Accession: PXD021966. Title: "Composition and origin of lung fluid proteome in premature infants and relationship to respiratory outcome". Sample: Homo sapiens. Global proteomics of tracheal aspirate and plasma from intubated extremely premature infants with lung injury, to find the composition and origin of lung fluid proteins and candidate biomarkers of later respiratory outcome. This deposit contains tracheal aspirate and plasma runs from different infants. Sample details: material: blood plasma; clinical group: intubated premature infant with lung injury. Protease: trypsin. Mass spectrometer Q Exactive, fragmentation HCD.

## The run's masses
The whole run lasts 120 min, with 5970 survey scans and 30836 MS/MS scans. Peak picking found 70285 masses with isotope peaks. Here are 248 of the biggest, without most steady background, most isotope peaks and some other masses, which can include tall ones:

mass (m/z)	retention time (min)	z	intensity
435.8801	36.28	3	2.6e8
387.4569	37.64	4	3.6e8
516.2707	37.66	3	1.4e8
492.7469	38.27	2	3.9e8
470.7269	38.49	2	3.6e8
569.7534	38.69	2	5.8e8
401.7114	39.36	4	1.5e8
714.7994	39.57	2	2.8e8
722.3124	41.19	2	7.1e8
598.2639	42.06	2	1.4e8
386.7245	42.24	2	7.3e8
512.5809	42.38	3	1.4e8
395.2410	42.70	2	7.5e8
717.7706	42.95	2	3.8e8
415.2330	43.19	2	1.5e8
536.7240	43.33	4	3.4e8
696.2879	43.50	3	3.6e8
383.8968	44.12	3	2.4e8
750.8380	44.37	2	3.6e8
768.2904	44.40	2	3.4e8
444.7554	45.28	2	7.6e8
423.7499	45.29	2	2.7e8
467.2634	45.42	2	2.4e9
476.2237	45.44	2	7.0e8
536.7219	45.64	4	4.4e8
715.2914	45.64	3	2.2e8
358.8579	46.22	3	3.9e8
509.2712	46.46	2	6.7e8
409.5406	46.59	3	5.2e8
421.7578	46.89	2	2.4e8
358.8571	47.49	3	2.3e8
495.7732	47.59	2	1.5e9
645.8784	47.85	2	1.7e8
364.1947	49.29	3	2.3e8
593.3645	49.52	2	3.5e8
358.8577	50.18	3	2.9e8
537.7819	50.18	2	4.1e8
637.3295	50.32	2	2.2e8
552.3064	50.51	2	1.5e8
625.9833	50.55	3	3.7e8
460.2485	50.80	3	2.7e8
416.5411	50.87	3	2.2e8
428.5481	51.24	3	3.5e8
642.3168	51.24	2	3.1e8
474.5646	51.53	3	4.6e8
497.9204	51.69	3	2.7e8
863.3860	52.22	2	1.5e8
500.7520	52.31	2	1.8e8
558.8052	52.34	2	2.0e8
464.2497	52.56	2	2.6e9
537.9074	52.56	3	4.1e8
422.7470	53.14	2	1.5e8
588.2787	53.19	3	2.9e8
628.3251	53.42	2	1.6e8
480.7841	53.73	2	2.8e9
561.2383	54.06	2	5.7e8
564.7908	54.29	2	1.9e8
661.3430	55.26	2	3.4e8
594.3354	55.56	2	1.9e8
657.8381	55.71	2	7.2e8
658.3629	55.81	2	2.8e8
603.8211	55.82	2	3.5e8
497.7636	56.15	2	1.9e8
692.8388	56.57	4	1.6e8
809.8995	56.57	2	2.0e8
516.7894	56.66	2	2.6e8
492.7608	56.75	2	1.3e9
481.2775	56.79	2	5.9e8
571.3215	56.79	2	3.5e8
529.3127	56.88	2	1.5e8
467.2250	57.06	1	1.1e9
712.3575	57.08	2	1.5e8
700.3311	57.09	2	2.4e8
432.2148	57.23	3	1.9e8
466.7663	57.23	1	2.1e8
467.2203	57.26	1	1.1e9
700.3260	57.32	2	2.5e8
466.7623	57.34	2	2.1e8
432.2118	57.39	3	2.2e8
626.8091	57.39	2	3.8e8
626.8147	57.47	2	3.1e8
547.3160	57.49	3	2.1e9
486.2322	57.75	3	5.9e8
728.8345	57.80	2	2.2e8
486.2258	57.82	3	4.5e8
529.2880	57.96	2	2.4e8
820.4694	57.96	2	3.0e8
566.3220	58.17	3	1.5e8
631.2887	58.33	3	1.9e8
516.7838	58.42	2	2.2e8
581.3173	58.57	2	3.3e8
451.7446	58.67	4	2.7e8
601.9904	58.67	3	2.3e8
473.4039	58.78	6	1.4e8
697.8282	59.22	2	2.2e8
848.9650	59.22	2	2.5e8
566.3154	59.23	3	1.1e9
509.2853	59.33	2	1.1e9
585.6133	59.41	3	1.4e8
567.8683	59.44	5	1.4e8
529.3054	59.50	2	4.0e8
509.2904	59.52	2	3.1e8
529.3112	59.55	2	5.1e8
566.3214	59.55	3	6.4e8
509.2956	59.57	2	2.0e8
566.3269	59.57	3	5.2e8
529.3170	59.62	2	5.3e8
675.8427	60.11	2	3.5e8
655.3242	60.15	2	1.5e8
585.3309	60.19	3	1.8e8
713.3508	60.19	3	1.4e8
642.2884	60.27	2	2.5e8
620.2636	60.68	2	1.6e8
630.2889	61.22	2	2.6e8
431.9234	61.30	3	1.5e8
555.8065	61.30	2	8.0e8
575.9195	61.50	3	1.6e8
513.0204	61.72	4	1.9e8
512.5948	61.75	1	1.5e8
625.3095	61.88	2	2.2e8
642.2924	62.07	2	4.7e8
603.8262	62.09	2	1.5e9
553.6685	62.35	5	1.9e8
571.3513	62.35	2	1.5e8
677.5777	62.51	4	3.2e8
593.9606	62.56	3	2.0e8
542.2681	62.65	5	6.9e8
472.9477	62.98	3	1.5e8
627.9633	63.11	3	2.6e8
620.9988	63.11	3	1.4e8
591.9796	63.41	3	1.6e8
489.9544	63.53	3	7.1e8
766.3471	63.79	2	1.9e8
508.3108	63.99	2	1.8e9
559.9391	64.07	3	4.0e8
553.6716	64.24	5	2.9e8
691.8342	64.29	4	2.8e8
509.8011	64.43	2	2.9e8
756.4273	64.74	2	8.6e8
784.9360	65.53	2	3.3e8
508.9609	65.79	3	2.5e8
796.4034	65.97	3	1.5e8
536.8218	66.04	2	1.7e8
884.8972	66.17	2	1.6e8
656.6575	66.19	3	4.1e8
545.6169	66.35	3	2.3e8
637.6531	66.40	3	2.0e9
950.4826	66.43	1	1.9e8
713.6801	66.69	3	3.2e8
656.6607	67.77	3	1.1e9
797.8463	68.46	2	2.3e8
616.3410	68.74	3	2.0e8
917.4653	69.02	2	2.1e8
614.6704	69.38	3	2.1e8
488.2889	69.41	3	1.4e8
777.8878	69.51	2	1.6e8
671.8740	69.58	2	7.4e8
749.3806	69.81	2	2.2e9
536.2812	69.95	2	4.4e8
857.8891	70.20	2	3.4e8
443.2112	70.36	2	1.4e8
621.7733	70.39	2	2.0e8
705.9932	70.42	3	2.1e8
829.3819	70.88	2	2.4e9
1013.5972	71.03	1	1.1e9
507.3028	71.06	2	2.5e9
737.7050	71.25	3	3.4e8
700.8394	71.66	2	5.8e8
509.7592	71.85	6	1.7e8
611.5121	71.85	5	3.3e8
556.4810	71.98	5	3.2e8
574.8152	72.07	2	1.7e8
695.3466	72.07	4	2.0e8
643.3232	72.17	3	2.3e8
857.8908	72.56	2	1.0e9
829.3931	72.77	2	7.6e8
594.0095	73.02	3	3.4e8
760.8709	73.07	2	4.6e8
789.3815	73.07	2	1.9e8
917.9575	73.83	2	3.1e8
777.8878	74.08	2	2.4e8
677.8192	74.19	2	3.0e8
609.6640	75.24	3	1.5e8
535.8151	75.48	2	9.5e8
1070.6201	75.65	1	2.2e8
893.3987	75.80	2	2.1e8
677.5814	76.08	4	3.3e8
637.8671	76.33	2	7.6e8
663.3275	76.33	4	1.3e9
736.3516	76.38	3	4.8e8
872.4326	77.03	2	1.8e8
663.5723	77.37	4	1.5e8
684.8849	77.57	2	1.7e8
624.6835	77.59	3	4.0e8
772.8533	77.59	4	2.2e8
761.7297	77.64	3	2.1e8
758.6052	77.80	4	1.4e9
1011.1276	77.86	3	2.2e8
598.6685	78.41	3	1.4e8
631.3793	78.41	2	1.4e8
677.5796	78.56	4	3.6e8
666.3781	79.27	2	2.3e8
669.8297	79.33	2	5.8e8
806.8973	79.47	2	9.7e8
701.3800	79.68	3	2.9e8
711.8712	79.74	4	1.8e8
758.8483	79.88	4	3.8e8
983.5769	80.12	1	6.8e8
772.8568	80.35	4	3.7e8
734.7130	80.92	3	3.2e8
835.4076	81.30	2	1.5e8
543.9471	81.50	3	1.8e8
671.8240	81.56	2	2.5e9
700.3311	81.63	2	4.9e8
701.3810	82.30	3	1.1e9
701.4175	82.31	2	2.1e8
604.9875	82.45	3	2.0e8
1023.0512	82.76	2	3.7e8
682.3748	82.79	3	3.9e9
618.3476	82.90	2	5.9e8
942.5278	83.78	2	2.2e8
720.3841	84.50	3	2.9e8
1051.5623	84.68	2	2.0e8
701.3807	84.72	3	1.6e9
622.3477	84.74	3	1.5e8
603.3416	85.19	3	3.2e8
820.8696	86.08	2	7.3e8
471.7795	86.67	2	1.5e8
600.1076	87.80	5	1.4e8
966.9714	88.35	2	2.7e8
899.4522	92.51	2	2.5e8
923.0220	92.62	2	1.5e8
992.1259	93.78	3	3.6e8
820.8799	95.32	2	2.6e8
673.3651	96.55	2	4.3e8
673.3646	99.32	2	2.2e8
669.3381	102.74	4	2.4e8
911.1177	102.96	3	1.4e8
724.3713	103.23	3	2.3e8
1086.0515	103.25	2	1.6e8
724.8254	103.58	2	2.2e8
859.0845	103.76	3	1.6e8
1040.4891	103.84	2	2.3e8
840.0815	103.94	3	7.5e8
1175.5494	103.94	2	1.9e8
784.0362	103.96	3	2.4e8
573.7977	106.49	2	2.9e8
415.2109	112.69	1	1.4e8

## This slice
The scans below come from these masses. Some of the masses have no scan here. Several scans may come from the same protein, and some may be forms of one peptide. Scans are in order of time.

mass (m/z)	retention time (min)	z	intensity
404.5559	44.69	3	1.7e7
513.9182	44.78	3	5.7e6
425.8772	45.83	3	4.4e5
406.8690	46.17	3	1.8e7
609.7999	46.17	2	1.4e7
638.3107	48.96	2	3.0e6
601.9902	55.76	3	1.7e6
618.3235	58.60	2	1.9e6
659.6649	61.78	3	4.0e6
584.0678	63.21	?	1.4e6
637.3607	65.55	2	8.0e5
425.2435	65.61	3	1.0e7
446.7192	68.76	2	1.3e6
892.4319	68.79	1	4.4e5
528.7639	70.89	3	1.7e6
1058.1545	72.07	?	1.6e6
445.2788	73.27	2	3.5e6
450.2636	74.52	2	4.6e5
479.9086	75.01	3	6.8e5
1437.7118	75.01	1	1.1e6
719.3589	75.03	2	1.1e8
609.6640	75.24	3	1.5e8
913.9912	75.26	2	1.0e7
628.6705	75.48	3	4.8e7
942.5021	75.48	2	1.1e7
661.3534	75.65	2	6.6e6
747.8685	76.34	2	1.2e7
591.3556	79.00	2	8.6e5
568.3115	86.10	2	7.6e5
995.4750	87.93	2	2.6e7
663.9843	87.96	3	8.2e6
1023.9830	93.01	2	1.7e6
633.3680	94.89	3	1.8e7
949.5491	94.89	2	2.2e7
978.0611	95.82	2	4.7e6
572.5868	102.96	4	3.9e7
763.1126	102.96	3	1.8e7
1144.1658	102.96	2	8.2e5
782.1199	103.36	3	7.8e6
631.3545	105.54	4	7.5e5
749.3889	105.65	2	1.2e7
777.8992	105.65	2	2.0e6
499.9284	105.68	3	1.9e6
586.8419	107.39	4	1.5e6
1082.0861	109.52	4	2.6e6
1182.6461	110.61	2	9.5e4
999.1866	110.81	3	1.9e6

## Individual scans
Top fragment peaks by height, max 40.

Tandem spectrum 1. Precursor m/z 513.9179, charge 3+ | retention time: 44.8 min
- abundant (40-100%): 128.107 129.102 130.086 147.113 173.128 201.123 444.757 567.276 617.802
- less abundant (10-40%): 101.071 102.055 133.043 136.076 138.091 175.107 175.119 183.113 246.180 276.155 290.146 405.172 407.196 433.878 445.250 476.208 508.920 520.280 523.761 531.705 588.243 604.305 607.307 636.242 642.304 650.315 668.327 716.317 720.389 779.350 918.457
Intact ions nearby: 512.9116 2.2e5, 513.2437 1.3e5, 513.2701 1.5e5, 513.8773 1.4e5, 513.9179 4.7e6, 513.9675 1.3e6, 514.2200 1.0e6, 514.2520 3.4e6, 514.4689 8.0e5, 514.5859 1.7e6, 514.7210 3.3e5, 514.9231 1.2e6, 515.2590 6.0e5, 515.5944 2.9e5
Assignment: VTTSQDM(cam)LSIMEK
Certainty: very low
Other candidates: VTTSQD(cam)MLSIMEK - very low
Positional isomers that this scan does not fully resolve.
From: Plasma protease C1 inhibitor (SERPING1, P05155), if the peptide is right
What each peak is, assuming the first:
y1: 147.113
y2: 276.155
y3: 407.196
y4: 520.280
y5: 607.307
y6: 720.389
b2: 201.123
y1-H2O: 129.102
y1-NH3: 130.086
b2-H2O: 183.113
a2: 173.128
int(LSIM): 445.250
immonium Q: 101.071
immonium E: 102.055

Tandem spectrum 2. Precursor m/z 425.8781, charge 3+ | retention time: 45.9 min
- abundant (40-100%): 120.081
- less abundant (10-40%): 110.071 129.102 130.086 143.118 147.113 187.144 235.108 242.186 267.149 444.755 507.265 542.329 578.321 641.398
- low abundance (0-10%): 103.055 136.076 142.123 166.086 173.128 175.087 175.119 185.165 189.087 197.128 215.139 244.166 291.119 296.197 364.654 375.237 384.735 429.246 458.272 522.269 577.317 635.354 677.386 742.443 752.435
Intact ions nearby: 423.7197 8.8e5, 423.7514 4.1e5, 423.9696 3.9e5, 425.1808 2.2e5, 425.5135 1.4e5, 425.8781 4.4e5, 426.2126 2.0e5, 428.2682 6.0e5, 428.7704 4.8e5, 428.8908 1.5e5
Assignment: DFTC(cam)VH(cam)QALK
Certainty: very low
From: Plasma protease C1 inhibitor (SERPING1, P05155), if the peptide is right
What each peak is:
y1: 147.113
y6: 752.435
y8++: 507.265
y1-H2O: 129.102
y1-NH3: 130.086
y2-H2O: 242.186
a2: 235.108
immonium H: 110.071
immonium F: 120.081

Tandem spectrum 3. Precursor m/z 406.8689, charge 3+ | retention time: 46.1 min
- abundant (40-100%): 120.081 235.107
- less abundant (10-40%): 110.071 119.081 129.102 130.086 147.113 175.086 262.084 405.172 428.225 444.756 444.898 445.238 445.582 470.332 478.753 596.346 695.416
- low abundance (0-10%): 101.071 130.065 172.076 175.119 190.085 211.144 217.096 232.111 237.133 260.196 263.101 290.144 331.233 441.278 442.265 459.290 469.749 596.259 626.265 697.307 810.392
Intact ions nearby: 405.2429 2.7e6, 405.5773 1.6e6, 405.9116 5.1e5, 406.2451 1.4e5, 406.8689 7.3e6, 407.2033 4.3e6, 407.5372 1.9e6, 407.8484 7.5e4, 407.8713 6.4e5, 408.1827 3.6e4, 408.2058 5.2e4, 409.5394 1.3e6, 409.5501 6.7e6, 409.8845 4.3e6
Assignment: DFTC(cam)VHQALK
Certainty: very high
From: Plasma protease C1 inhibitor (SERPING1, P05155)
What each peak is:
y1: 147.113
y2: 260.196
y3: 331.233
y4: 459.290
y5: 596.346
y6: 695.416
y7++: 428.225
y8++: 478.753
b2: 263.101
y1-H2O: 129.102
y1-NH3: 130.086
y4-H2O: 441.278
y4-NH3: 442.265
y8-H2O++: 469.749
a2: 235.107
int(VH): 237.133
int(TC(cam)): 262.084
immonium Q: 101.071
immonium H: 110.071
immonium F: 120.081

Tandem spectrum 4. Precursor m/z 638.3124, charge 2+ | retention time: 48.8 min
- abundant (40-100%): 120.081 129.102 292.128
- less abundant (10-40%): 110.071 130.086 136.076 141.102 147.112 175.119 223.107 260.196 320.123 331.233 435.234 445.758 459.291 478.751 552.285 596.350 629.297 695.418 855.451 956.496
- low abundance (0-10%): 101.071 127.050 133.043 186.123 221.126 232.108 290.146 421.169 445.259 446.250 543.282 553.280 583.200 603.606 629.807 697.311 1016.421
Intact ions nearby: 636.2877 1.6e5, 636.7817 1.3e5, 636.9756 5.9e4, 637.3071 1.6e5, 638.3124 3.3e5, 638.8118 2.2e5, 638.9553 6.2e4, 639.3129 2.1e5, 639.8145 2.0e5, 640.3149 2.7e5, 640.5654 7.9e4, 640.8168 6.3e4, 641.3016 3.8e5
Relative to scan 3, the neutral mass is about 57.03 Da heavier. Shared peaks include that scan's y1, y2, y3, y4, y5, y6 and y8++. Moved by the same mass: that scan's b2 to 320.123.
Assignment: (cam)-DFTC(cam)VHQALK
Certainty: moderate
Other candidates: D(cam)FTC(cam)VHQALK - very low
Positional isomers that this scan does not fully resolve.
From: Plasma protease C1 inhibitor (SERPING1, P05155)
What each peak is, assuming the first:
y1: 147.112
y2: 260.196
y3: 331.233
y4: 459.291
y5: 596.350
y6: 695.418
y7: 855.451
y8: 956.496
y8++: 478.751
y9++: 552.285
b2: 320.123
b3: 421.169
b8: 1016.421
y1-H2O: 129.102
y1-NH3: 130.086
y9-H2O++: 543.282
a2: 292.128
parent-H2O++: 629.297
immonium Q: 101.071
immonium H: 110.071
immonium F: 120.081
immonium C(cam): 133.043

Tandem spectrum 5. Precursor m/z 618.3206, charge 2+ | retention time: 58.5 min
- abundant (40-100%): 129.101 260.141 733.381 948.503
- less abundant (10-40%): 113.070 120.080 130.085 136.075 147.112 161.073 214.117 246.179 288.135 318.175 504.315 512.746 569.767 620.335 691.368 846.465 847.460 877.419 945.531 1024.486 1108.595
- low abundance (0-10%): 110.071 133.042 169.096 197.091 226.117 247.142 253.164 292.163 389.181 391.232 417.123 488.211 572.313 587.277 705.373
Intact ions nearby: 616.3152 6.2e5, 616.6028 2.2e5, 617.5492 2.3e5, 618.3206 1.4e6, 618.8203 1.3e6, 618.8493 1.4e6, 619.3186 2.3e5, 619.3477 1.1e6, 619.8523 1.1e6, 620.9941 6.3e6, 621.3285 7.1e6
Assignment: (cam)-MVTGVASALSSR
Certainty: very low
From: Hemoglobin subunit gamma-2 (HBG2, P69892) (or a close relative), if the peptide is right
What each peak is:
y6: 620.335
y7: 691.368
y9: 847.460
y10: 948.503
b2: 288.135
b3: 389.181
a1: 161.073
a2: 260.141

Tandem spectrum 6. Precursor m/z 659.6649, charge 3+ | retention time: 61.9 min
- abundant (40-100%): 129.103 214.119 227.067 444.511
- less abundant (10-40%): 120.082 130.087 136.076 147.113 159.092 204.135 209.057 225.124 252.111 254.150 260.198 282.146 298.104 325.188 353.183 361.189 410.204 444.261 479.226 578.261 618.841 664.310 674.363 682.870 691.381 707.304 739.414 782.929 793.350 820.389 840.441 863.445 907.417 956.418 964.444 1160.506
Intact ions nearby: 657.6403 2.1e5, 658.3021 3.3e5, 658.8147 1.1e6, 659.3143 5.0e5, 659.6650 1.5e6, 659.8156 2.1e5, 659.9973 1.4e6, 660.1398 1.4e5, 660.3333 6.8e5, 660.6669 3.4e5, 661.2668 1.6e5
Assignment: GH(cam)FTEEDKATITSLWGK
Certainty: very low
Other candidates: (cam)-GHFTEEDKATITSLWGK - very low
Positional isomers that this scan does not fully resolve.
From: Hemoglobin subunit gamma-2 (HBG2, P69892) (or a close relative), if the peptide is right
What each peak is, assuming the first:
y1: 147.113
y2: 204.135
y6: 691.381
y15++: 863.445
b2: 252.111
y1-H2O: 129.103
y1-NH3: 130.087
b10-H2O++: 578.261
immonium F: 120.082
immonium W: 159.092

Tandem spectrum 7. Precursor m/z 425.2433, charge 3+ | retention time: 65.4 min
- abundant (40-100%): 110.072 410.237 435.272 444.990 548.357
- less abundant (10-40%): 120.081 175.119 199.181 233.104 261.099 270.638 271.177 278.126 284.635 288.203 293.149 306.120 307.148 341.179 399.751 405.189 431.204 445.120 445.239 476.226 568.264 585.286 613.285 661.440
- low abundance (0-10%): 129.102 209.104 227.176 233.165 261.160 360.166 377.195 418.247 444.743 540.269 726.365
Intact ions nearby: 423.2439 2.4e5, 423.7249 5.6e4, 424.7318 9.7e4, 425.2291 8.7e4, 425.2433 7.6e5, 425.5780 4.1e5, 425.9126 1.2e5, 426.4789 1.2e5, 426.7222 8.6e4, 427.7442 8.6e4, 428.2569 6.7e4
Assignment: TRPEEIIFLR
Certainty: high
From: Fibulin-1 (FBLN1, P23142)
What each peak is:
y1: 175.119
y2: 288.203
y3: 435.272
y4: 548.357
y5: 661.440
b5++: 307.148
y2-NH3: 271.177
y3-NH3: 418.247
int(II-CO): 199.181
int(II): 227.176
int(IF-CO): 233.165
int(IF): 261.160
immonium F: 120.081

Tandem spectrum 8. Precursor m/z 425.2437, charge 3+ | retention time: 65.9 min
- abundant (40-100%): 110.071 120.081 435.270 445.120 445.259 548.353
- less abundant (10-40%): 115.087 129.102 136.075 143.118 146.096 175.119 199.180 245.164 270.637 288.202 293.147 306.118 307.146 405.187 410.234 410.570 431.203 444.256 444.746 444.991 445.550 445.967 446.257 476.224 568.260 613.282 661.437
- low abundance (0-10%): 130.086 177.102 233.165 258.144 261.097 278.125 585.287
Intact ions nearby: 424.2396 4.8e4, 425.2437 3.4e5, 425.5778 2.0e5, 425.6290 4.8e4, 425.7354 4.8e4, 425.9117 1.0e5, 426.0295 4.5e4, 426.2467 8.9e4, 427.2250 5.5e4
Same precursor as scan 7 and at about the same time. Shared peaks include that scan's b5++, y1, y2, y3, y4 and y5.
Assignment: TRPEEIIFLR
Certainty: high
From: Fibulin-1 (FBLN1, P23142)
What each peak is:
y1: 175.119
y2: 288.202
y3: 435.270
y4: 548.353
y5: 661.437
b5++: 307.146
immonium F: 120.081

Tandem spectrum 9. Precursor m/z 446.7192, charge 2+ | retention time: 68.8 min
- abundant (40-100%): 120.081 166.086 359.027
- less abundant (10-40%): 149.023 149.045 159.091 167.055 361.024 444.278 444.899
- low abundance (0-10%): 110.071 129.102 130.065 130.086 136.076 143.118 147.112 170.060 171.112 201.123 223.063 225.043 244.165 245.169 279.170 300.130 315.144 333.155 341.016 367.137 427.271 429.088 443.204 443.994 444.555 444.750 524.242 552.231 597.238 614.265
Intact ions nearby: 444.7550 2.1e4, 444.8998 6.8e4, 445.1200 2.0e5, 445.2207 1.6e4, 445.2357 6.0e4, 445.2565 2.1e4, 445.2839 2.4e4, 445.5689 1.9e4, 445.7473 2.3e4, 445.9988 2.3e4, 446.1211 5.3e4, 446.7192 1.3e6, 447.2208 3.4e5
Assignment: WQQGNIF
Certainty: high
From: Immunoglobulin heavy constant gamma 3 (IGHG3, P01860)
What each peak is:
y1: 166.086
y2: 279.170
b2: 315.144
b3: 443.204
b5: 614.265
b5-NH3: 597.238
int(QGN): 300.130
immonium F: 120.081
immonium W: 159.091

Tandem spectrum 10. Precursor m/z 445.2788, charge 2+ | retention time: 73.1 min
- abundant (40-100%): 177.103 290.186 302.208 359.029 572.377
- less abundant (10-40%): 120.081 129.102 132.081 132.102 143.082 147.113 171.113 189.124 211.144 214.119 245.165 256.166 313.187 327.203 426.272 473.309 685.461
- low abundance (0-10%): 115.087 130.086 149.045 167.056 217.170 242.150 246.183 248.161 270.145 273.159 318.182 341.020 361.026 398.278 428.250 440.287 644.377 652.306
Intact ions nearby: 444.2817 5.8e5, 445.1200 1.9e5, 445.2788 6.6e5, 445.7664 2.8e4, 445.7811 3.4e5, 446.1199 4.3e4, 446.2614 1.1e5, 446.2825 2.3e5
Assignment: VGGLGFLVK
Certainty: high
From: Nitric oxide synthase 1 (NOS1, P29475)
What each peak is:
y1: 147.113
y2: 246.183
b3: 214.119
b4: 327.203
b7: 644.377
y1-NH3: 130.086
a2: 129.102
immonium F: 120.081

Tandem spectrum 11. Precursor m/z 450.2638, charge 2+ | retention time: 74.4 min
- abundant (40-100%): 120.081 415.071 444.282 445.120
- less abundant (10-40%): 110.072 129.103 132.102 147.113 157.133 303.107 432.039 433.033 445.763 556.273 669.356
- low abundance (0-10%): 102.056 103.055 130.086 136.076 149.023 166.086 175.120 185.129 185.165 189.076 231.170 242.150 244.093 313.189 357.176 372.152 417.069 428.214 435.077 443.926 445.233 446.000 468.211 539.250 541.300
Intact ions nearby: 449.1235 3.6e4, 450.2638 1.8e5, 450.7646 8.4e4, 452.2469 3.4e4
Assignment: ALQDQLVL
Certainty: very high
From: Angiotensinogen (AGT, P01019)
What each peak is:
y1: 132.102
y2: 231.170
b2: 185.129
b3: 313.189
b4: 428.214
b5: 556.273
b6: 669.356
b5-NH3: 539.250
a2: 157.133

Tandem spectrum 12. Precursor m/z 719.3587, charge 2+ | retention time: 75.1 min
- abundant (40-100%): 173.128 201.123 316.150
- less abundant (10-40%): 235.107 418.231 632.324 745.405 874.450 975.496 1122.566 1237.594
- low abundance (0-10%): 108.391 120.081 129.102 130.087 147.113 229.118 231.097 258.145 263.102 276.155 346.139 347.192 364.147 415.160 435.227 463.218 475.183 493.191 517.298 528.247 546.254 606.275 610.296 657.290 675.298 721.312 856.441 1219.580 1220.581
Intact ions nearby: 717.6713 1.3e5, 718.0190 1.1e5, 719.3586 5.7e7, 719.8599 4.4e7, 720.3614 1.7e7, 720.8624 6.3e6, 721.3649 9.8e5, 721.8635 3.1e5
Assignment: SLDFTELDVAAEK
Certainty: very high
From: Angiotensinogen (AGT, P01019)
What each peak is:
y1: 147.113
y2: 276.155
y3: 347.192
y4: 418.231
y5: 517.298
y6: 632.324
y7: 745.405
y8: 874.450
y9: 975.496
y10: 1122.566
y11: 1237.594
b2: 201.123
b3: 316.150
b4: 463.218
y1-H2O: 129.102
y1-NH3: 130.087
y2-H2O: 258.145
y8-H2O: 856.441
y11-H2O: 1219.580
y11-H2O++: 610.296
b5-H2O: 546.254
b6-H2O: 675.298
a2: 173.128
a4: 435.227
int(LD): 229.118
int(TE): 231.097
int(DF-CO): 235.107
int(DF): 263.102
int(DFT-H2O): 346.139
int(DFT): 364.147
int(DFTE): 493.191
immonium F: 120.081
y11-H2O 13C: 1220.581

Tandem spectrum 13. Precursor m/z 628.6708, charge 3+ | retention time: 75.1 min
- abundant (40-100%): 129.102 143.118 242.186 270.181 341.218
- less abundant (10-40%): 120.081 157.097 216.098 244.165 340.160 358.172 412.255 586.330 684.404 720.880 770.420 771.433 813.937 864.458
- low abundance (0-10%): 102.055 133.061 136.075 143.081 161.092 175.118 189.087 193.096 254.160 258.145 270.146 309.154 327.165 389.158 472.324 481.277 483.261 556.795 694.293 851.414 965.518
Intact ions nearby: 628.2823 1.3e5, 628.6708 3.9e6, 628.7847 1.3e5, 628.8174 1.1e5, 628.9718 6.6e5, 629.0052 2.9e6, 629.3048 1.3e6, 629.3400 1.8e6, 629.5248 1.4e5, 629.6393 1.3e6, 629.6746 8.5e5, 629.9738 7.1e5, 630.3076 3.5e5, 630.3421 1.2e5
Assignment: GVTSVSQIFH(cam)SPDLAIR
Certainty: high
From: Plasma protease C1 inhibitor (SERPING1, P05155)
What each peak is:
y1: 175.118
y4: 472.324
y6: 684.404
y7: 771.433
y8: 965.518
y8++: 483.261
y9++: 556.795
y12++: 720.880
y13++: 770.420
y14++: 813.937
y15++: 864.458
b2: 157.097
b3: 258.145
b4-H2O: 327.165
a2: 129.102
immonium F: 120.081

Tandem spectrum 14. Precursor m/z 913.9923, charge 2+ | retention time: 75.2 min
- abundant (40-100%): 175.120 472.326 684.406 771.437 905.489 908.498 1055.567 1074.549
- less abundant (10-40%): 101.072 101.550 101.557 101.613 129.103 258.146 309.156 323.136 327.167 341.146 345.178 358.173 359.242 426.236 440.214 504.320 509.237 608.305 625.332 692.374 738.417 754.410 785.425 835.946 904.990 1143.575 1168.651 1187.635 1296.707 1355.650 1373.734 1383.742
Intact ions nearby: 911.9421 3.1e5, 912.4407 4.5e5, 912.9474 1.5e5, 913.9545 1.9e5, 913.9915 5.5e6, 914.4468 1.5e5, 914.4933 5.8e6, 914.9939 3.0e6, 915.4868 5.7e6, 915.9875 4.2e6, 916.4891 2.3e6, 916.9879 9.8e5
Against scan 13, this peptide measures about 57.02 Da lighter. The peaks in common include that scan's b3, y1, y4, y6 and y7. Shifted by that mass, divided by the ion's charge: that scan's y8 to 908.498, y12++ to 692.374, y14++ to 785.425, y15++ to 835.946.
Assignment: GVTSVSQIFHSPDLAIR
Certainty: very high
From: Plasma protease C1 inhibitor (SERPING1, P05155)
What each peak is:
y1: 175.120
y3: 359.242
y4: 472.326
y6: 684.406
y7: 771.437
y8: 908.498
y9: 1055.567
y10: 1168.651
y11: 1296.707
y12: 1383.742
y12++: 692.374
y14++: 785.425
y15++: 835.946
b3: 258.146
b4: 345.178
b11: 1143.575
b4-H2O: 327.167
b5-H2O: 426.236
b8-H2O: 754.410
a2: 129.103
parent-H2O++: 904.990
parent-NH3++: 905.489
immonium Q: 101.072

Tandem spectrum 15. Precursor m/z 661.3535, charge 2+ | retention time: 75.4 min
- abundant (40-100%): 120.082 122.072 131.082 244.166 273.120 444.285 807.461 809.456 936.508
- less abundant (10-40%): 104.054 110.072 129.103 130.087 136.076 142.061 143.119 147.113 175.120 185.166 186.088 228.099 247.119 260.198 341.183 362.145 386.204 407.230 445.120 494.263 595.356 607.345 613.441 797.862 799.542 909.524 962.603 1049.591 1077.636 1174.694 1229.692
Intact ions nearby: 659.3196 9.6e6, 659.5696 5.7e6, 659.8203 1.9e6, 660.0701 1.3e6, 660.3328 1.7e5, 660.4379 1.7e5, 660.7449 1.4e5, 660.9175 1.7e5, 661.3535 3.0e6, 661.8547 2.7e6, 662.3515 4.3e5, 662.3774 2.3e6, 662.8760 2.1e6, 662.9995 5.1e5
Assignment: (cam)-TNLESILSYPK
Certainty: moderate
From: Plasma protease C1 inhibitor (SERPING1, P05155), if the peptide is right
What each peak is:
y1: 147.113
y2: 244.166
y3: 407.230
y4: 494.263
y5: 607.345
y7: 807.461
y8: 936.508
y9: 1049.591
b2: 273.120
b3: 386.204
y1-H2O: 129.103
y1-NH3: 130.087
a1: 131.082
immonium Y: 136.076

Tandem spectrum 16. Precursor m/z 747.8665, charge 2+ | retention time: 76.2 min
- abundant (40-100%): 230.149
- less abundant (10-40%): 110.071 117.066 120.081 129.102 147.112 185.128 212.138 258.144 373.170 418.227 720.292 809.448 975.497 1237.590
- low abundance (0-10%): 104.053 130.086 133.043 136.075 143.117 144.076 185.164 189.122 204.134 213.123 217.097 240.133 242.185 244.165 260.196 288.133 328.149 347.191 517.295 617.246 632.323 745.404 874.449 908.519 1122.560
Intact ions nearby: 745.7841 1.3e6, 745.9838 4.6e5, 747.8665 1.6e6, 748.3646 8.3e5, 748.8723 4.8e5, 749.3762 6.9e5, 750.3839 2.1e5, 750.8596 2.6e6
Compared with scan 12, this peptide measures about 57.02 Da heavier. The peaks in common include that scan's y4, y5, y6, y7, y8, y9, y10 and y11. Moved by the same mass: scan 12's b2 to 258.144, b3 to 373.170.
Assignment: (cam)-SLDFTELDVAAEK
Certainty: moderate
From: Angiotensinogen (AGT, P01019), if the peptide is right
What each peak is:
y1: 147.112
y3: 347.191
y4: 418.227
y5: 517.295
y6: 632.323
y7: 745.404
y8: 874.449
y9: 975.497
y10: 1122.560
y11: 1237.590
b2: 258.144
b3: 373.170
y1-H2O: 129.102
y1-NH3: 130.086
b2-H2O: 240.133
a1: 117.066
a2: 230.149
immonium F: 120.081

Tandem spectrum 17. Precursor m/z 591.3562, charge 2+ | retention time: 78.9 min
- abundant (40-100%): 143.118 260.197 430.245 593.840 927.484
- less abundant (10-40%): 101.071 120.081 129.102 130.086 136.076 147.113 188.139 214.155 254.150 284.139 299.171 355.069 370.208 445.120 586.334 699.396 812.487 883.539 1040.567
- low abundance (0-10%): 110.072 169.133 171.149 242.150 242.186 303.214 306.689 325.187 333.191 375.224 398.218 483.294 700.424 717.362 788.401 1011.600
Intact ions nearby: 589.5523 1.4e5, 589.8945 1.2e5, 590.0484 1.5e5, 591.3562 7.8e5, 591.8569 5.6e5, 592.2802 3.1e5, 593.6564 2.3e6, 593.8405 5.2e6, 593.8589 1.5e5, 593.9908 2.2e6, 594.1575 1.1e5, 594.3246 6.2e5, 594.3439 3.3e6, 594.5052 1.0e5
Assignment: (cam)-LQAILGVPWK
Certainty: high
From: Angiotensinogen (AGT, P01019)
What each peak is:
y1: 147.113
y2: 333.191
y3: 430.245
y5: 586.334
y8: 883.539
y9: 1011.600
b2: 299.171
b3: 370.208
b4: 483.294
y1-H2O: 129.102
y1-NH3: 130.086
a1: 143.118
int(GVP): 254.150
immonium Q: 101.071

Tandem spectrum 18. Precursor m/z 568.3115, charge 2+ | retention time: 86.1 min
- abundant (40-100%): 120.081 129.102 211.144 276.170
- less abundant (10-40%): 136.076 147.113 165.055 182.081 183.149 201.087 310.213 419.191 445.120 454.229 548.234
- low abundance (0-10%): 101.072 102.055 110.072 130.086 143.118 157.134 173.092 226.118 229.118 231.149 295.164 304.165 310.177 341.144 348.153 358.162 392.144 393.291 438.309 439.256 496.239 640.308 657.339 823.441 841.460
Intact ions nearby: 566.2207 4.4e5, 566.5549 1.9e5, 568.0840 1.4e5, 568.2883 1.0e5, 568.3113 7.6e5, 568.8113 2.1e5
Assignment: QPFVQGLALY
Certainty: moderate
From: Angiotensinogen (AGT, P01019), if the peptide is right
What each peak is:
y1: 182.081
y2: 295.164
b2: 226.118
b6: 657.339
b8: 841.460
b6-NH3: 640.308
b8-H2O: 823.441
a1: 101.072
immonium F: 120.081
immonium Y: 136.076

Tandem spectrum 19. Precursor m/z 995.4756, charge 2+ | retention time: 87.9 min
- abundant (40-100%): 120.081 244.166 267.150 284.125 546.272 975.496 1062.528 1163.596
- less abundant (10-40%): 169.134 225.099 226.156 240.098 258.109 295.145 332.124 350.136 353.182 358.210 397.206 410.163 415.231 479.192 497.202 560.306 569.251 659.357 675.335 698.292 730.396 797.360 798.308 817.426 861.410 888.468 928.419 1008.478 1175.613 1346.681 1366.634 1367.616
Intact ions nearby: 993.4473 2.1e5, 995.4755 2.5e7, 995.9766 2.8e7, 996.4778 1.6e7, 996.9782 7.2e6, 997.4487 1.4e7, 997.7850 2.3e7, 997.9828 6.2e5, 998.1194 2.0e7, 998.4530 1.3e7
Assignment: FFDSFGNLSSASAIMGNPK
Certainty: very high
From: Hemoglobin subunit gamma-2 (HBG2, P69892) (or a close relative)
What each peak is:
y2: 244.166
y3: 358.210
y4: 415.231
y5: 546.272
y6: 659.357
y7: 730.396
y8: 817.426
y9: 888.468
y10: 975.496
y11: 1062.528
y12: 1175.613
y14: 1346.681
b2: 295.145
b4: 497.202
b8: 928.419
y2-H2O: 226.156
b4-H2O: 479.192
b7-NH3: 798.308
a2: 267.150
int(FDS-H2O): 332.124
int(FDS): 350.136
immonium F: 120.081

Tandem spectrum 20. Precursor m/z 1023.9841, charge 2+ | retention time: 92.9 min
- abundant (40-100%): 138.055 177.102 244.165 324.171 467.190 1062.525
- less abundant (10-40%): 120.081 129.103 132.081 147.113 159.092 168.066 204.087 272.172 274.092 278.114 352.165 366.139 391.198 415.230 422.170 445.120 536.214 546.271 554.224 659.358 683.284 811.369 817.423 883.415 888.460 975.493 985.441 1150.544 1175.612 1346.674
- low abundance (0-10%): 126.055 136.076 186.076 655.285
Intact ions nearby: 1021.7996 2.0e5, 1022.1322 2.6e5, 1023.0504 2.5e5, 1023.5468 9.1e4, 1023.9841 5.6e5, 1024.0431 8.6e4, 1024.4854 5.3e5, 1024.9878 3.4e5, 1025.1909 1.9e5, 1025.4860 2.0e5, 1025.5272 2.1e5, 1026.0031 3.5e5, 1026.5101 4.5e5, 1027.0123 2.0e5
Against scan 19, the neutral mass is about 57.02 Da heavier. Recurring here: that scan's y5, y6, y8, y9, y10, y11, y12 and y14. Shifted by that mass: scan 19's b2 to 352.165, b4 to 554.224, b8 to 985.441.
Assignment: (cam)-FFDSFGNLSSASAIMGNPK
Certainty: moderate
From: Hemoglobin subunit gamma-2 (HBG2, P69892) (or a close relative), if the peptide is right
What each peak is:
y1: 147.113
y2: 244.165
y4: 415.230
y5: 546.271
y6: 659.358
y8: 817.423
y9: 888.460
y10: 975.493
y11: 1062.525
y12: 1175.612
y14: 1346.674
b2: 352.165
b3: 467.190
b4: 554.224
b8: 985.441
y1-H2O: 129.103
b4-H2O: 536.214
b5-H2O: 683.284
a1: 177.102
a2: 324.171
immonium F: 120.081

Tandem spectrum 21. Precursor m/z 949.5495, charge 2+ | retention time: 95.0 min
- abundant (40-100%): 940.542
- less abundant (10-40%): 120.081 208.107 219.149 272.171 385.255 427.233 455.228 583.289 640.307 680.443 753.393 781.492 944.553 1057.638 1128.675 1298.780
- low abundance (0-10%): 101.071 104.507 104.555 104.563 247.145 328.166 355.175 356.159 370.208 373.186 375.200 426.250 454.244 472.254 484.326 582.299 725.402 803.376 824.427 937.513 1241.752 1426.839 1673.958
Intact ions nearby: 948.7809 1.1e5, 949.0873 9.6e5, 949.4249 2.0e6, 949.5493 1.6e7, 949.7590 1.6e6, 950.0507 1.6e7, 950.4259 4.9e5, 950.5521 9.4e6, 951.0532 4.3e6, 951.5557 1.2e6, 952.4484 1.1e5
Assignment: QPFVQGLALYTPVVLPR
Certainty: very high
From: Angiotensinogen (AGT, P01019)
What each peak is:
y2: 272.171
y3: 385.255
y4: 484.326
y6: 680.443
y7: 781.492
y8: 944.553
y9: 1057.638
y10: 1128.675
y11: 1241.752
y12: 1298.780
y13: 1426.839
b3: 373.186
b4: 472.254
b2-H2O: 208.107
b3-H2O: 355.175
b3-NH3: 356.159
b4-H2O: 454.244
b4-NH3: 455.228
b5-H2O: 582.299
b5-NH3: 583.289
b6-NH3: 640.307
b7-NH3: 753.393
b8-NH3: 824.427
b9-NH3: 937.513
a1: 101.071
parent-H2O++: 940.542
int(FV-CO): 219.149
int(FV): 247.145
int(QGLA): 370.208
int(FVQ): 375.200
immonium F: 120.081

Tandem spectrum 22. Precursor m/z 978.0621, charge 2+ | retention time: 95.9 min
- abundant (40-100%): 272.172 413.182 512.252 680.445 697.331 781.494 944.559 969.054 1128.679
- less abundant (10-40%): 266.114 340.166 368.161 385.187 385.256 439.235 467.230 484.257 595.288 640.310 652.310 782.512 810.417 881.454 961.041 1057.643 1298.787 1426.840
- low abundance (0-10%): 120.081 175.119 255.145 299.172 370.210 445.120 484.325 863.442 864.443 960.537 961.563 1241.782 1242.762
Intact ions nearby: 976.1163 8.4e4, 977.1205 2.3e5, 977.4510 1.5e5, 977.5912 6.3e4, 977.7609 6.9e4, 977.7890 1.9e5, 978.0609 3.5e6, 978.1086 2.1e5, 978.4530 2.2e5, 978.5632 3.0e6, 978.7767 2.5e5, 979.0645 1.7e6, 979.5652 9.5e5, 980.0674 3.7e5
Assignment: no reliable match

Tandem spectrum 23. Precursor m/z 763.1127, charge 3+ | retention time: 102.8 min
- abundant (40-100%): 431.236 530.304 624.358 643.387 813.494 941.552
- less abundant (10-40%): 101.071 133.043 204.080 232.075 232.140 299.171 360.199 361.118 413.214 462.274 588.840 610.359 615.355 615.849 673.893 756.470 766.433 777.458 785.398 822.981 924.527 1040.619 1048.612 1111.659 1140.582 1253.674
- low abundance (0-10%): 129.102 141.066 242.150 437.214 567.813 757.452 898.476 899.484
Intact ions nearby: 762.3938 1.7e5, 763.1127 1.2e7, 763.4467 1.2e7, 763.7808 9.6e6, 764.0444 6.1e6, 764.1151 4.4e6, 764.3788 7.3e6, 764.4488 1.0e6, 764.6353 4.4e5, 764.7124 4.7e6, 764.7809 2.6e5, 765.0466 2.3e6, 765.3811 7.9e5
Assignment: LDAHKVLSALQAVQGLLVAQGR
Certainty: very high
From: Angiotensinogen (AGT, P01019)
What each peak is:
y2: 232.140
y3: 360.199
y4: 431.236
y5: 530.304
y6: 643.387
y7: 756.470
y8: 813.494
y9: 941.552
y10: 1040.619
y11: 1111.659
b4: 437.214
b7: 777.458
b10: 1048.612
b11++: 588.840
b12++: 624.358
b13++: 673.893
b15++: 766.433
b16++: 822.981
y9-NH3: 924.527
b12-H2O++: 615.355
b12-NH3++: 615.849
int(LQ): 242.150
int(QAV): 299.171
immonium Q: 101.071

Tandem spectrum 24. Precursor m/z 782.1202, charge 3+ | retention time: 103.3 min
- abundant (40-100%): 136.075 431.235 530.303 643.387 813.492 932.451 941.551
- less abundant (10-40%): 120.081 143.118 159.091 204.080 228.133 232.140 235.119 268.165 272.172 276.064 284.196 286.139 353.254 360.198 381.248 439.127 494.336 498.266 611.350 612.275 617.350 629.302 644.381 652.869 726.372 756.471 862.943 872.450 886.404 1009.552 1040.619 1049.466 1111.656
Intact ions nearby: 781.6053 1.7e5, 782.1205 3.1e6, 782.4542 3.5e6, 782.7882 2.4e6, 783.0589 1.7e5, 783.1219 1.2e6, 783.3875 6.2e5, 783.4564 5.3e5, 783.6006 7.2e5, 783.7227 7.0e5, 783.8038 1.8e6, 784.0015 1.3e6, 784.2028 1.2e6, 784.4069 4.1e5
Assignment: (cam)-LDAHKVLSALQAVQGLLVAQGR
Certainty: very low
Other candidates: LD(cam)AHKVLSALQAVQGLLVAQGR - very low; LDAH(cam)KVLSALQAVQGLLVAQGR - very low
Positional isomers that this scan does not fully resolve.
From: Angiotensinogen (AGT, P01019), if the peptide is right
What each peak is, assuming the first:
y2: 232.140
y3: 360.198
y4: 431.235
y5: 530.303
y6: 643.387
y7: 756.471
y8: 813.492
y9: 941.551
y10: 1040.619
y11: 1111.656
b2: 286.139
b11++: 617.350
b12++: 652.869
a1: 143.118
int(VQ): 228.133
int(GLL): 284.196

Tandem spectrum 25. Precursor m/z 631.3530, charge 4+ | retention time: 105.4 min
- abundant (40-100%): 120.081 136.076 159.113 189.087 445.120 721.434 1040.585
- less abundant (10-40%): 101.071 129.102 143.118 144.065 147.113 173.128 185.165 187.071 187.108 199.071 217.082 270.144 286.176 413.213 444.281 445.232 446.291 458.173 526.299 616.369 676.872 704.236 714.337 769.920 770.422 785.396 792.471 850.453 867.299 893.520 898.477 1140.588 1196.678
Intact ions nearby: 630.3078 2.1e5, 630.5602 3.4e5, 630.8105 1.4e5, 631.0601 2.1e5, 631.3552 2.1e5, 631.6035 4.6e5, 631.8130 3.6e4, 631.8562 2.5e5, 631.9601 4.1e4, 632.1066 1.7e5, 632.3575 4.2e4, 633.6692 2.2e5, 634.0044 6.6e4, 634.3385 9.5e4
Assignment: ADSQAQLLLSTVVGVFTAPGLH(cam)LK
Certainty: very low
From: Angiotensinogen (AGT, P01019), if the peptide is right
What each peak is:
y1: 147.113
y6: 721.434
y7: 792.471
y8: 893.520
y9: 1040.585
y11: 1196.678
b2: 187.071
b7: 714.337
y1-H2O: 129.102
int(TAP): 270.144
immonium Q: 101.071
immonium F: 120.081

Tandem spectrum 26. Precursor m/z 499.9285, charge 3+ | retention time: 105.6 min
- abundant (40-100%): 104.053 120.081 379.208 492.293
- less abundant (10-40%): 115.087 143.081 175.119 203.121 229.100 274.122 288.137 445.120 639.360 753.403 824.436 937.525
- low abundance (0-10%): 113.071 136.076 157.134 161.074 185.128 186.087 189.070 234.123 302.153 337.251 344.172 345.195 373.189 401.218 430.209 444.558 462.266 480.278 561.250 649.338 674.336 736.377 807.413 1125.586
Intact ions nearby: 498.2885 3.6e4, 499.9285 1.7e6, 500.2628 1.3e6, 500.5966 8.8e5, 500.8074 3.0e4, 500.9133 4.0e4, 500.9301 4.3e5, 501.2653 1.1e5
Assignment: AAMVGMLANFLGFR
Certainty: very high
From: Angiotensinogen (AGT, P01019)
What each peak is:
y1: 175.119
y3: 379.208
y4: 492.293
y5: 639.360
y6: 753.403
y7: 824.436
y8: 937.525
y10: 1125.586
b2: 143.081
b3: 274.122
b4: 373.189
b5: 430.209
b6: 561.250
b7: 674.336
y6-NH3: 736.377
y7-NH3: 807.413
a2: 115.087
a4: 345.195
int(LA-CO): 157.134
int(GM-CO): 161.074
int(LA): 185.128
int(AN): 186.087
int(GM): 189.070
int(MVG): 288.137
int(AMV): 302.153
int(VGML): 401.218
immonium M: 104.053
immonium F: 120.081

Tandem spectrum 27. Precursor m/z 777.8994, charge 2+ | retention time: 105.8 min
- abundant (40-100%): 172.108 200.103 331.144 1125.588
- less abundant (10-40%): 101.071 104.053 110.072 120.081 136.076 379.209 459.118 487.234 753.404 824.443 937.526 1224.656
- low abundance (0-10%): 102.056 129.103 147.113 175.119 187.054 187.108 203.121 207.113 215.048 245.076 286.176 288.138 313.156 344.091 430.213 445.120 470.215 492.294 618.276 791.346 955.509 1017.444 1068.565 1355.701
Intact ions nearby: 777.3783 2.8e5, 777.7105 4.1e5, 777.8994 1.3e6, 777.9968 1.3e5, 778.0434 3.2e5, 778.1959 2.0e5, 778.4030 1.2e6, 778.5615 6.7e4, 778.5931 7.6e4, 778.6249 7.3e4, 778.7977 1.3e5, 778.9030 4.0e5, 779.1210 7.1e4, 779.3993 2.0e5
Against scan 26, the neutral mass is about 57.02 Da heavier. Shared peaks include scan 26's y1, y3, y4, y6, y7, y8 and y10. Moved by the same mass: that scan's b2 to 200.103, b3 to 331.144, b4 to 430.213, b5 to 487.234, b6 to 618.276.
Assignment: (cam)-AAMVGMLANFLGFR
Certainty: moderate
From: Angiotensinogen (AGT, P01019), if the peptide is right
What each peak is:
y1: 175.119
y3: 379.209
y4: 492.294
y6: 753.404
y7: 824.443
y8: 937.526
y9: 1068.565
y10: 1125.588
y11: 1224.656
y12: 1355.701
b2: 200.103
b3: 331.144
b4: 430.213
b5: 487.234
b6: 618.276
a1: 101.071
a2: 172.108
int(MVG): 288.138
immonium M: 104.053
immonium F: 120.081

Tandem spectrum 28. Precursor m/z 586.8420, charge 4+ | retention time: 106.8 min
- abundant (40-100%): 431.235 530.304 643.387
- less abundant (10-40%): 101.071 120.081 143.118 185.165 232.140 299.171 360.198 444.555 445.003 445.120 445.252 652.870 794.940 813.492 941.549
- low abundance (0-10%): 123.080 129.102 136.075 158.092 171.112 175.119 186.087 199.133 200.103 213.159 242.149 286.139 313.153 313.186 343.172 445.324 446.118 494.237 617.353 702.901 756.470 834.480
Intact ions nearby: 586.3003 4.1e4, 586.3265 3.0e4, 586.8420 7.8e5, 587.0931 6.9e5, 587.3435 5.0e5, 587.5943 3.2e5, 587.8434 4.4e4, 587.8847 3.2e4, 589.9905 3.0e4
Relative to scan 23, the neutral mass is about 57.02 Da heavier. The peaks in common include that scan's y2, y3, y4, y5, y6, y7, y8 and y9. Moved by the same mass, divided by the ion's charge: scan 23's b4 to 494.237, b7 to 834.480, b11++ to 617.353, b12++ to 652.870, b15++ to 794.940.
Assignment: (cam)-LDAHKVLSALQAVQGLLVAQGR
Certainty: high
From: Angiotensinogen (AGT, P01019)
What each peak is:
y1: 175.119
y2: 232.140
y3: 360.198
y4: 431.235
y5: 530.304
y6: 643.387
y7: 756.470
y8: 813.492
y9: 941.549
b1: 171.112
b2: 286.139
b4: 494.237
b7: 834.480
b11++: 617.353
b12++: 652.870
b15++: 794.940
y1-NH3: 158.092
y3-NH3: 343.172
a1: 143.118
int(VL-CO): 185.165
int(QG): 186.087
int(QA): 200.103
int(VL): 213.159
int(LQ): 242.149
int(QAV): 299.171
int(ALQ): 313.186
immonium Q: 101.071

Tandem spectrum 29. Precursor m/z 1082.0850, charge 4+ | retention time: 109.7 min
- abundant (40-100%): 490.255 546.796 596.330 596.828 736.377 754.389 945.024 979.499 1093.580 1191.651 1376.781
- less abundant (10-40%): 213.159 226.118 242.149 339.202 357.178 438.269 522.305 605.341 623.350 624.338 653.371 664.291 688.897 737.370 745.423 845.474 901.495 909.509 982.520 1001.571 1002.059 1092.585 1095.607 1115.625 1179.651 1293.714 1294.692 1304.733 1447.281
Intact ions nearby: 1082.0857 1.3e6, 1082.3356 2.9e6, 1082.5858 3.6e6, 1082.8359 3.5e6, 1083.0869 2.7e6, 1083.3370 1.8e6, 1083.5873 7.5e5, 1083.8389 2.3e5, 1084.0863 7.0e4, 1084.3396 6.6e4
Assignment: TIH(cam)LTMPQLVLQGSYDLQDLLAQAELPAILHTELNLQK
Certainty: low
Other candidates: (cam)-TIHLTMPQLVLQGSYDLQDLLAQAELPAILHTELNLQK - very low
Positional isomers that this scan does not fully resolve.
From: Angiotensinogen (AGT, P01019), if the peptide is right
What each peak is, assuming the first:
y7: 845.474
y8: 982.520
y9: 1095.607
y12: 1376.781
y12++: 688.897
y16++: 909.509
y17++: 945.024
y18++: 1001.571
y20++: 1115.625
y21++: 1179.651
y23++: 1293.714
b4: 522.305
b5: 623.350
b6: 754.389
b8: 979.499
b8++: 490.255
b9: 1092.585
b9++: 546.796
b10: 1191.651
b10++: 596.330
b11: 1304.733
b5-H2O: 605.341
b6-H2O: 736.377
int(LV): 213.159
int(PQ): 226.118
int(QL): 242.149
int(PQL): 339.202
int(DLQ): 357.178
int(PQLV): 438.269
b10++ 13C: 596.828
b9 13C: 1093.580

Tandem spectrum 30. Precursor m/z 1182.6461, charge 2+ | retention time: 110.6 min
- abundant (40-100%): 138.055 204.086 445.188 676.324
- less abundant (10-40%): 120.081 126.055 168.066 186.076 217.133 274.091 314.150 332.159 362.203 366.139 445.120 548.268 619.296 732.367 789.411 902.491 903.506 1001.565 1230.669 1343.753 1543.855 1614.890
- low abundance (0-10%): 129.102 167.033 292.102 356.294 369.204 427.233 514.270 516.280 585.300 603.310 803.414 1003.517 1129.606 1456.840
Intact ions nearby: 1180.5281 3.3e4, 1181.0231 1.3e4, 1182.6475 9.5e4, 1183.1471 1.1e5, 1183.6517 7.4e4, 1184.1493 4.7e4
Assignment: AFSPFSIASLLTQVLLGAGENTK
Certainty: very high
From: Plasma protease C1 inhibitor (SERPING1, P05155)
What each peak is:
y3: 362.203
y5: 548.268
y6: 619.296
y7: 676.324
y8: 789.411
y9: 902.491
y10: 1001.565
y11: 1129.606
y12: 1230.669
y13: 1343.753
y14: 1456.840
y15: 1543.855
y16: 1614.890
y1-H2O: 129.102
b7-H2O: 732.367
b8-H2O: 803.414
b10-H2O: 1003.517
int(FSP-H2O): 314.150
int(FSP): 332.159
int(PFSIA): 516.280
int(PFSIAS): 603.310
immonium F: 120.081

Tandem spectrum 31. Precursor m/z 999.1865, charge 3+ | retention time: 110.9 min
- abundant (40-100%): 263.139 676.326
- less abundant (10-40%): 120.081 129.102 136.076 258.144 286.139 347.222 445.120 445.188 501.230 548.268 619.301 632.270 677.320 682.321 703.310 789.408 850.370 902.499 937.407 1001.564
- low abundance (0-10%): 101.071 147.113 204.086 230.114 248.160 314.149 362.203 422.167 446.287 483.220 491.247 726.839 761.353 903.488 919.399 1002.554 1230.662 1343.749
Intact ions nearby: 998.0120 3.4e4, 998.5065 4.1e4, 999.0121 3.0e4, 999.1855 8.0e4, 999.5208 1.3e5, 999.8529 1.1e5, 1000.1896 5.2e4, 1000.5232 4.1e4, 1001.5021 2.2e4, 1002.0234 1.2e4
Compared with scan 30, the neutral mass is about 631.26 Da heavier. Recurring here: scan 30's y5, y6, y7, y8, y9, y10, y12 and y13.
Assignment: (cam)-VETNMAFSPFSIASLLTQVLLGAGENTK
Certainty: moderate
From: Plasma protease C1 inhibitor (SERPING1, P05155), if the peptide is right
What each peak is:
y1: 147.113
y2: 248.160
y3: 362.203
y4: 491.247
y5: 548.268
y6: 619.301
y7: 676.326
y8: 789.408
y9: 902.499
y10: 1001.564
y12: 1230.662
y13: 1343.749
b2: 286.139
b4: 501.230
b5: 632.270
b6: 703.310
b7: 850.370
b8: 937.407
b4-H2O: 483.220
b8-H2O: 919.399
a1: 129.102
a2: 258.144
int(TQ): 230.114
immonium Q: 101.071
immonium F: 120.081

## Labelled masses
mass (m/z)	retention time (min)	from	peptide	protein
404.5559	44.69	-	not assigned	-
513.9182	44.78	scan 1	VTTSQDM(cam)LSIMEK (only a guess)	SERPING1, if the peptide is right
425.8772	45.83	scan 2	DFTC(cam)VH(cam)QALK (only a guess)	SERPING1, if the peptide is right
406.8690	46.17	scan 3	DFTC(cam)VHQALK	SERPING1
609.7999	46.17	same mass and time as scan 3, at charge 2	DFTC(cam)VHQALK	SERPING1
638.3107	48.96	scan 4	(cam)-DFTC(cam)VHQALK (site uncertain)	SERPING1
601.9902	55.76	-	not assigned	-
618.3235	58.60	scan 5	(cam)-MVTGVASALSSR (only a guess)	HBG2 (or a close relative), if the peptide is right
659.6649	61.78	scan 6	GH(cam)FTEEDKATITSLWGK (only a guess)	HBG2 (or a close relative), if the peptide is right
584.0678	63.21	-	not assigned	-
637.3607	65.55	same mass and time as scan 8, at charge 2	TRPEEIIFLR	FBLN1
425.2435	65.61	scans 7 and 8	TRPEEIIFLR	FBLN1
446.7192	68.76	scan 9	WQQGNIF	IGHG3
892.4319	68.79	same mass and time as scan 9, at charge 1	WQQGNIF	IGHG3
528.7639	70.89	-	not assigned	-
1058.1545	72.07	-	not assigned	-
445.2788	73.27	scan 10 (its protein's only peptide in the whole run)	VGGLGFLVK	NOS1 (rests on one peptide)
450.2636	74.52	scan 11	ALQDQLVL	AGT
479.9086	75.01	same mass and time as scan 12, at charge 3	SLDFTELDVAAEK	AGT
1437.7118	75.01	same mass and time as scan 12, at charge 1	SLDFTELDVAAEK	AGT
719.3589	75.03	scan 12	SLDFTELDVAAEK	AGT
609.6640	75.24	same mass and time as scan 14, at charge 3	GVTSVSQIFHSPDLAIR	SERPING1
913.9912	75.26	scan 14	GVTSVSQIFHSPDLAIR	SERPING1
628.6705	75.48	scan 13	GVTSVSQIFH(cam)SPDLAIR	SERPING1
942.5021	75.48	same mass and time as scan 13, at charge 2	GVTSVSQIFH(cam)SPDLAIR	SERPING1
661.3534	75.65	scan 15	(cam)-TNLESILSYPK (uncertain)	SERPING1, if the peptide is right
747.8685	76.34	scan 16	(cam)-SLDFTELDVAAEK (uncertain)	AGT, if the peptide is right
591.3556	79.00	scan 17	(cam)-LQAILGVPWK	AGT
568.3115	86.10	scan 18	QPFVQGLALY (uncertain)	AGT, if the peptide is right
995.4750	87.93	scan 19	FFDSFGNLSSASAIMGNPK	HBG2 (or a close relative)
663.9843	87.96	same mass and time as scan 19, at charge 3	FFDSFGNLSSASAIMGNPK	HBG2 (or a close relative)
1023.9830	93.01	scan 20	(cam)-FFDSFGNLSSASAIMGNPK (uncertain)	HBG2 (or a close relative), if the peptide is right
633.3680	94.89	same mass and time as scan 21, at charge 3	QPFVQGLALYTPVVLPR	AGT
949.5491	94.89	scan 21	QPFVQGLALYTPVVLPR	AGT
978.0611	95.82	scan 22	not assigned	-
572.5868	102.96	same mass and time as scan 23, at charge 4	LDAHKVLSALQAVQGLLVAQGR	AGT
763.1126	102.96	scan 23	LDAHKVLSALQAVQGLLVAQGR	AGT
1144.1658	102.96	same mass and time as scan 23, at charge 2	LDAHKVLSALQAVQGLLVAQGR	AGT
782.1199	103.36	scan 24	(cam)-LDAHKVLSALQAVQGLLVAQGR (only a guess)	AGT, if the peptide is right
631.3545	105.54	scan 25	ADSQAQLLLSTVVGVFTAPGLH(cam)LK (only a guess)	AGT, if the peptide is right
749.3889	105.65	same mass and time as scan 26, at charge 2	AAMVGMLANFLGFR	AGT
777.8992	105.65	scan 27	(cam)-AAMVGMLANFLGFR (uncertain)	AGT, if the peptide is right
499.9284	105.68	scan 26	AAMVGMLANFLGFR	AGT
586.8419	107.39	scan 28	(cam)-LDAHKVLSALQAVQGLLVAQGR	AGT
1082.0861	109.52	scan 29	TIH(cam)LTMPQLVLQGSYDLQDLLAQAELPAILHTELNLQK (uncertain)	AGT, if the peptide is right
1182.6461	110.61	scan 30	AFSPFSIASLLTQVLLGAGENTK	SERPING1
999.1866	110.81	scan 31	(cam)-VETNMAFSPFSIASLLTQVLLGAGENTK (uncertain)	SERPING1, if the peptide is right

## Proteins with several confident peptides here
- Scans 3, 4, 13, 14 and 30: 3 peptides of Plasma protease C1 inhibitor (SERPING1, P05155). These scans cover residues 168-190, 202-211 and 217-233 of its 500 residues. Scans 1, 2, 15 and 31 may belong here too.
- Scans 11, 12, 17, 21, 23, 26 and 28: 6 peptides of Angiotensinogen (AGT, P01019). These scans cover residues 74-81, 94-107, 149-158, 166-187 and 212-241 of its 476 residues. Scans 16, 18, 24, 25, 27 and 29 may belong here too.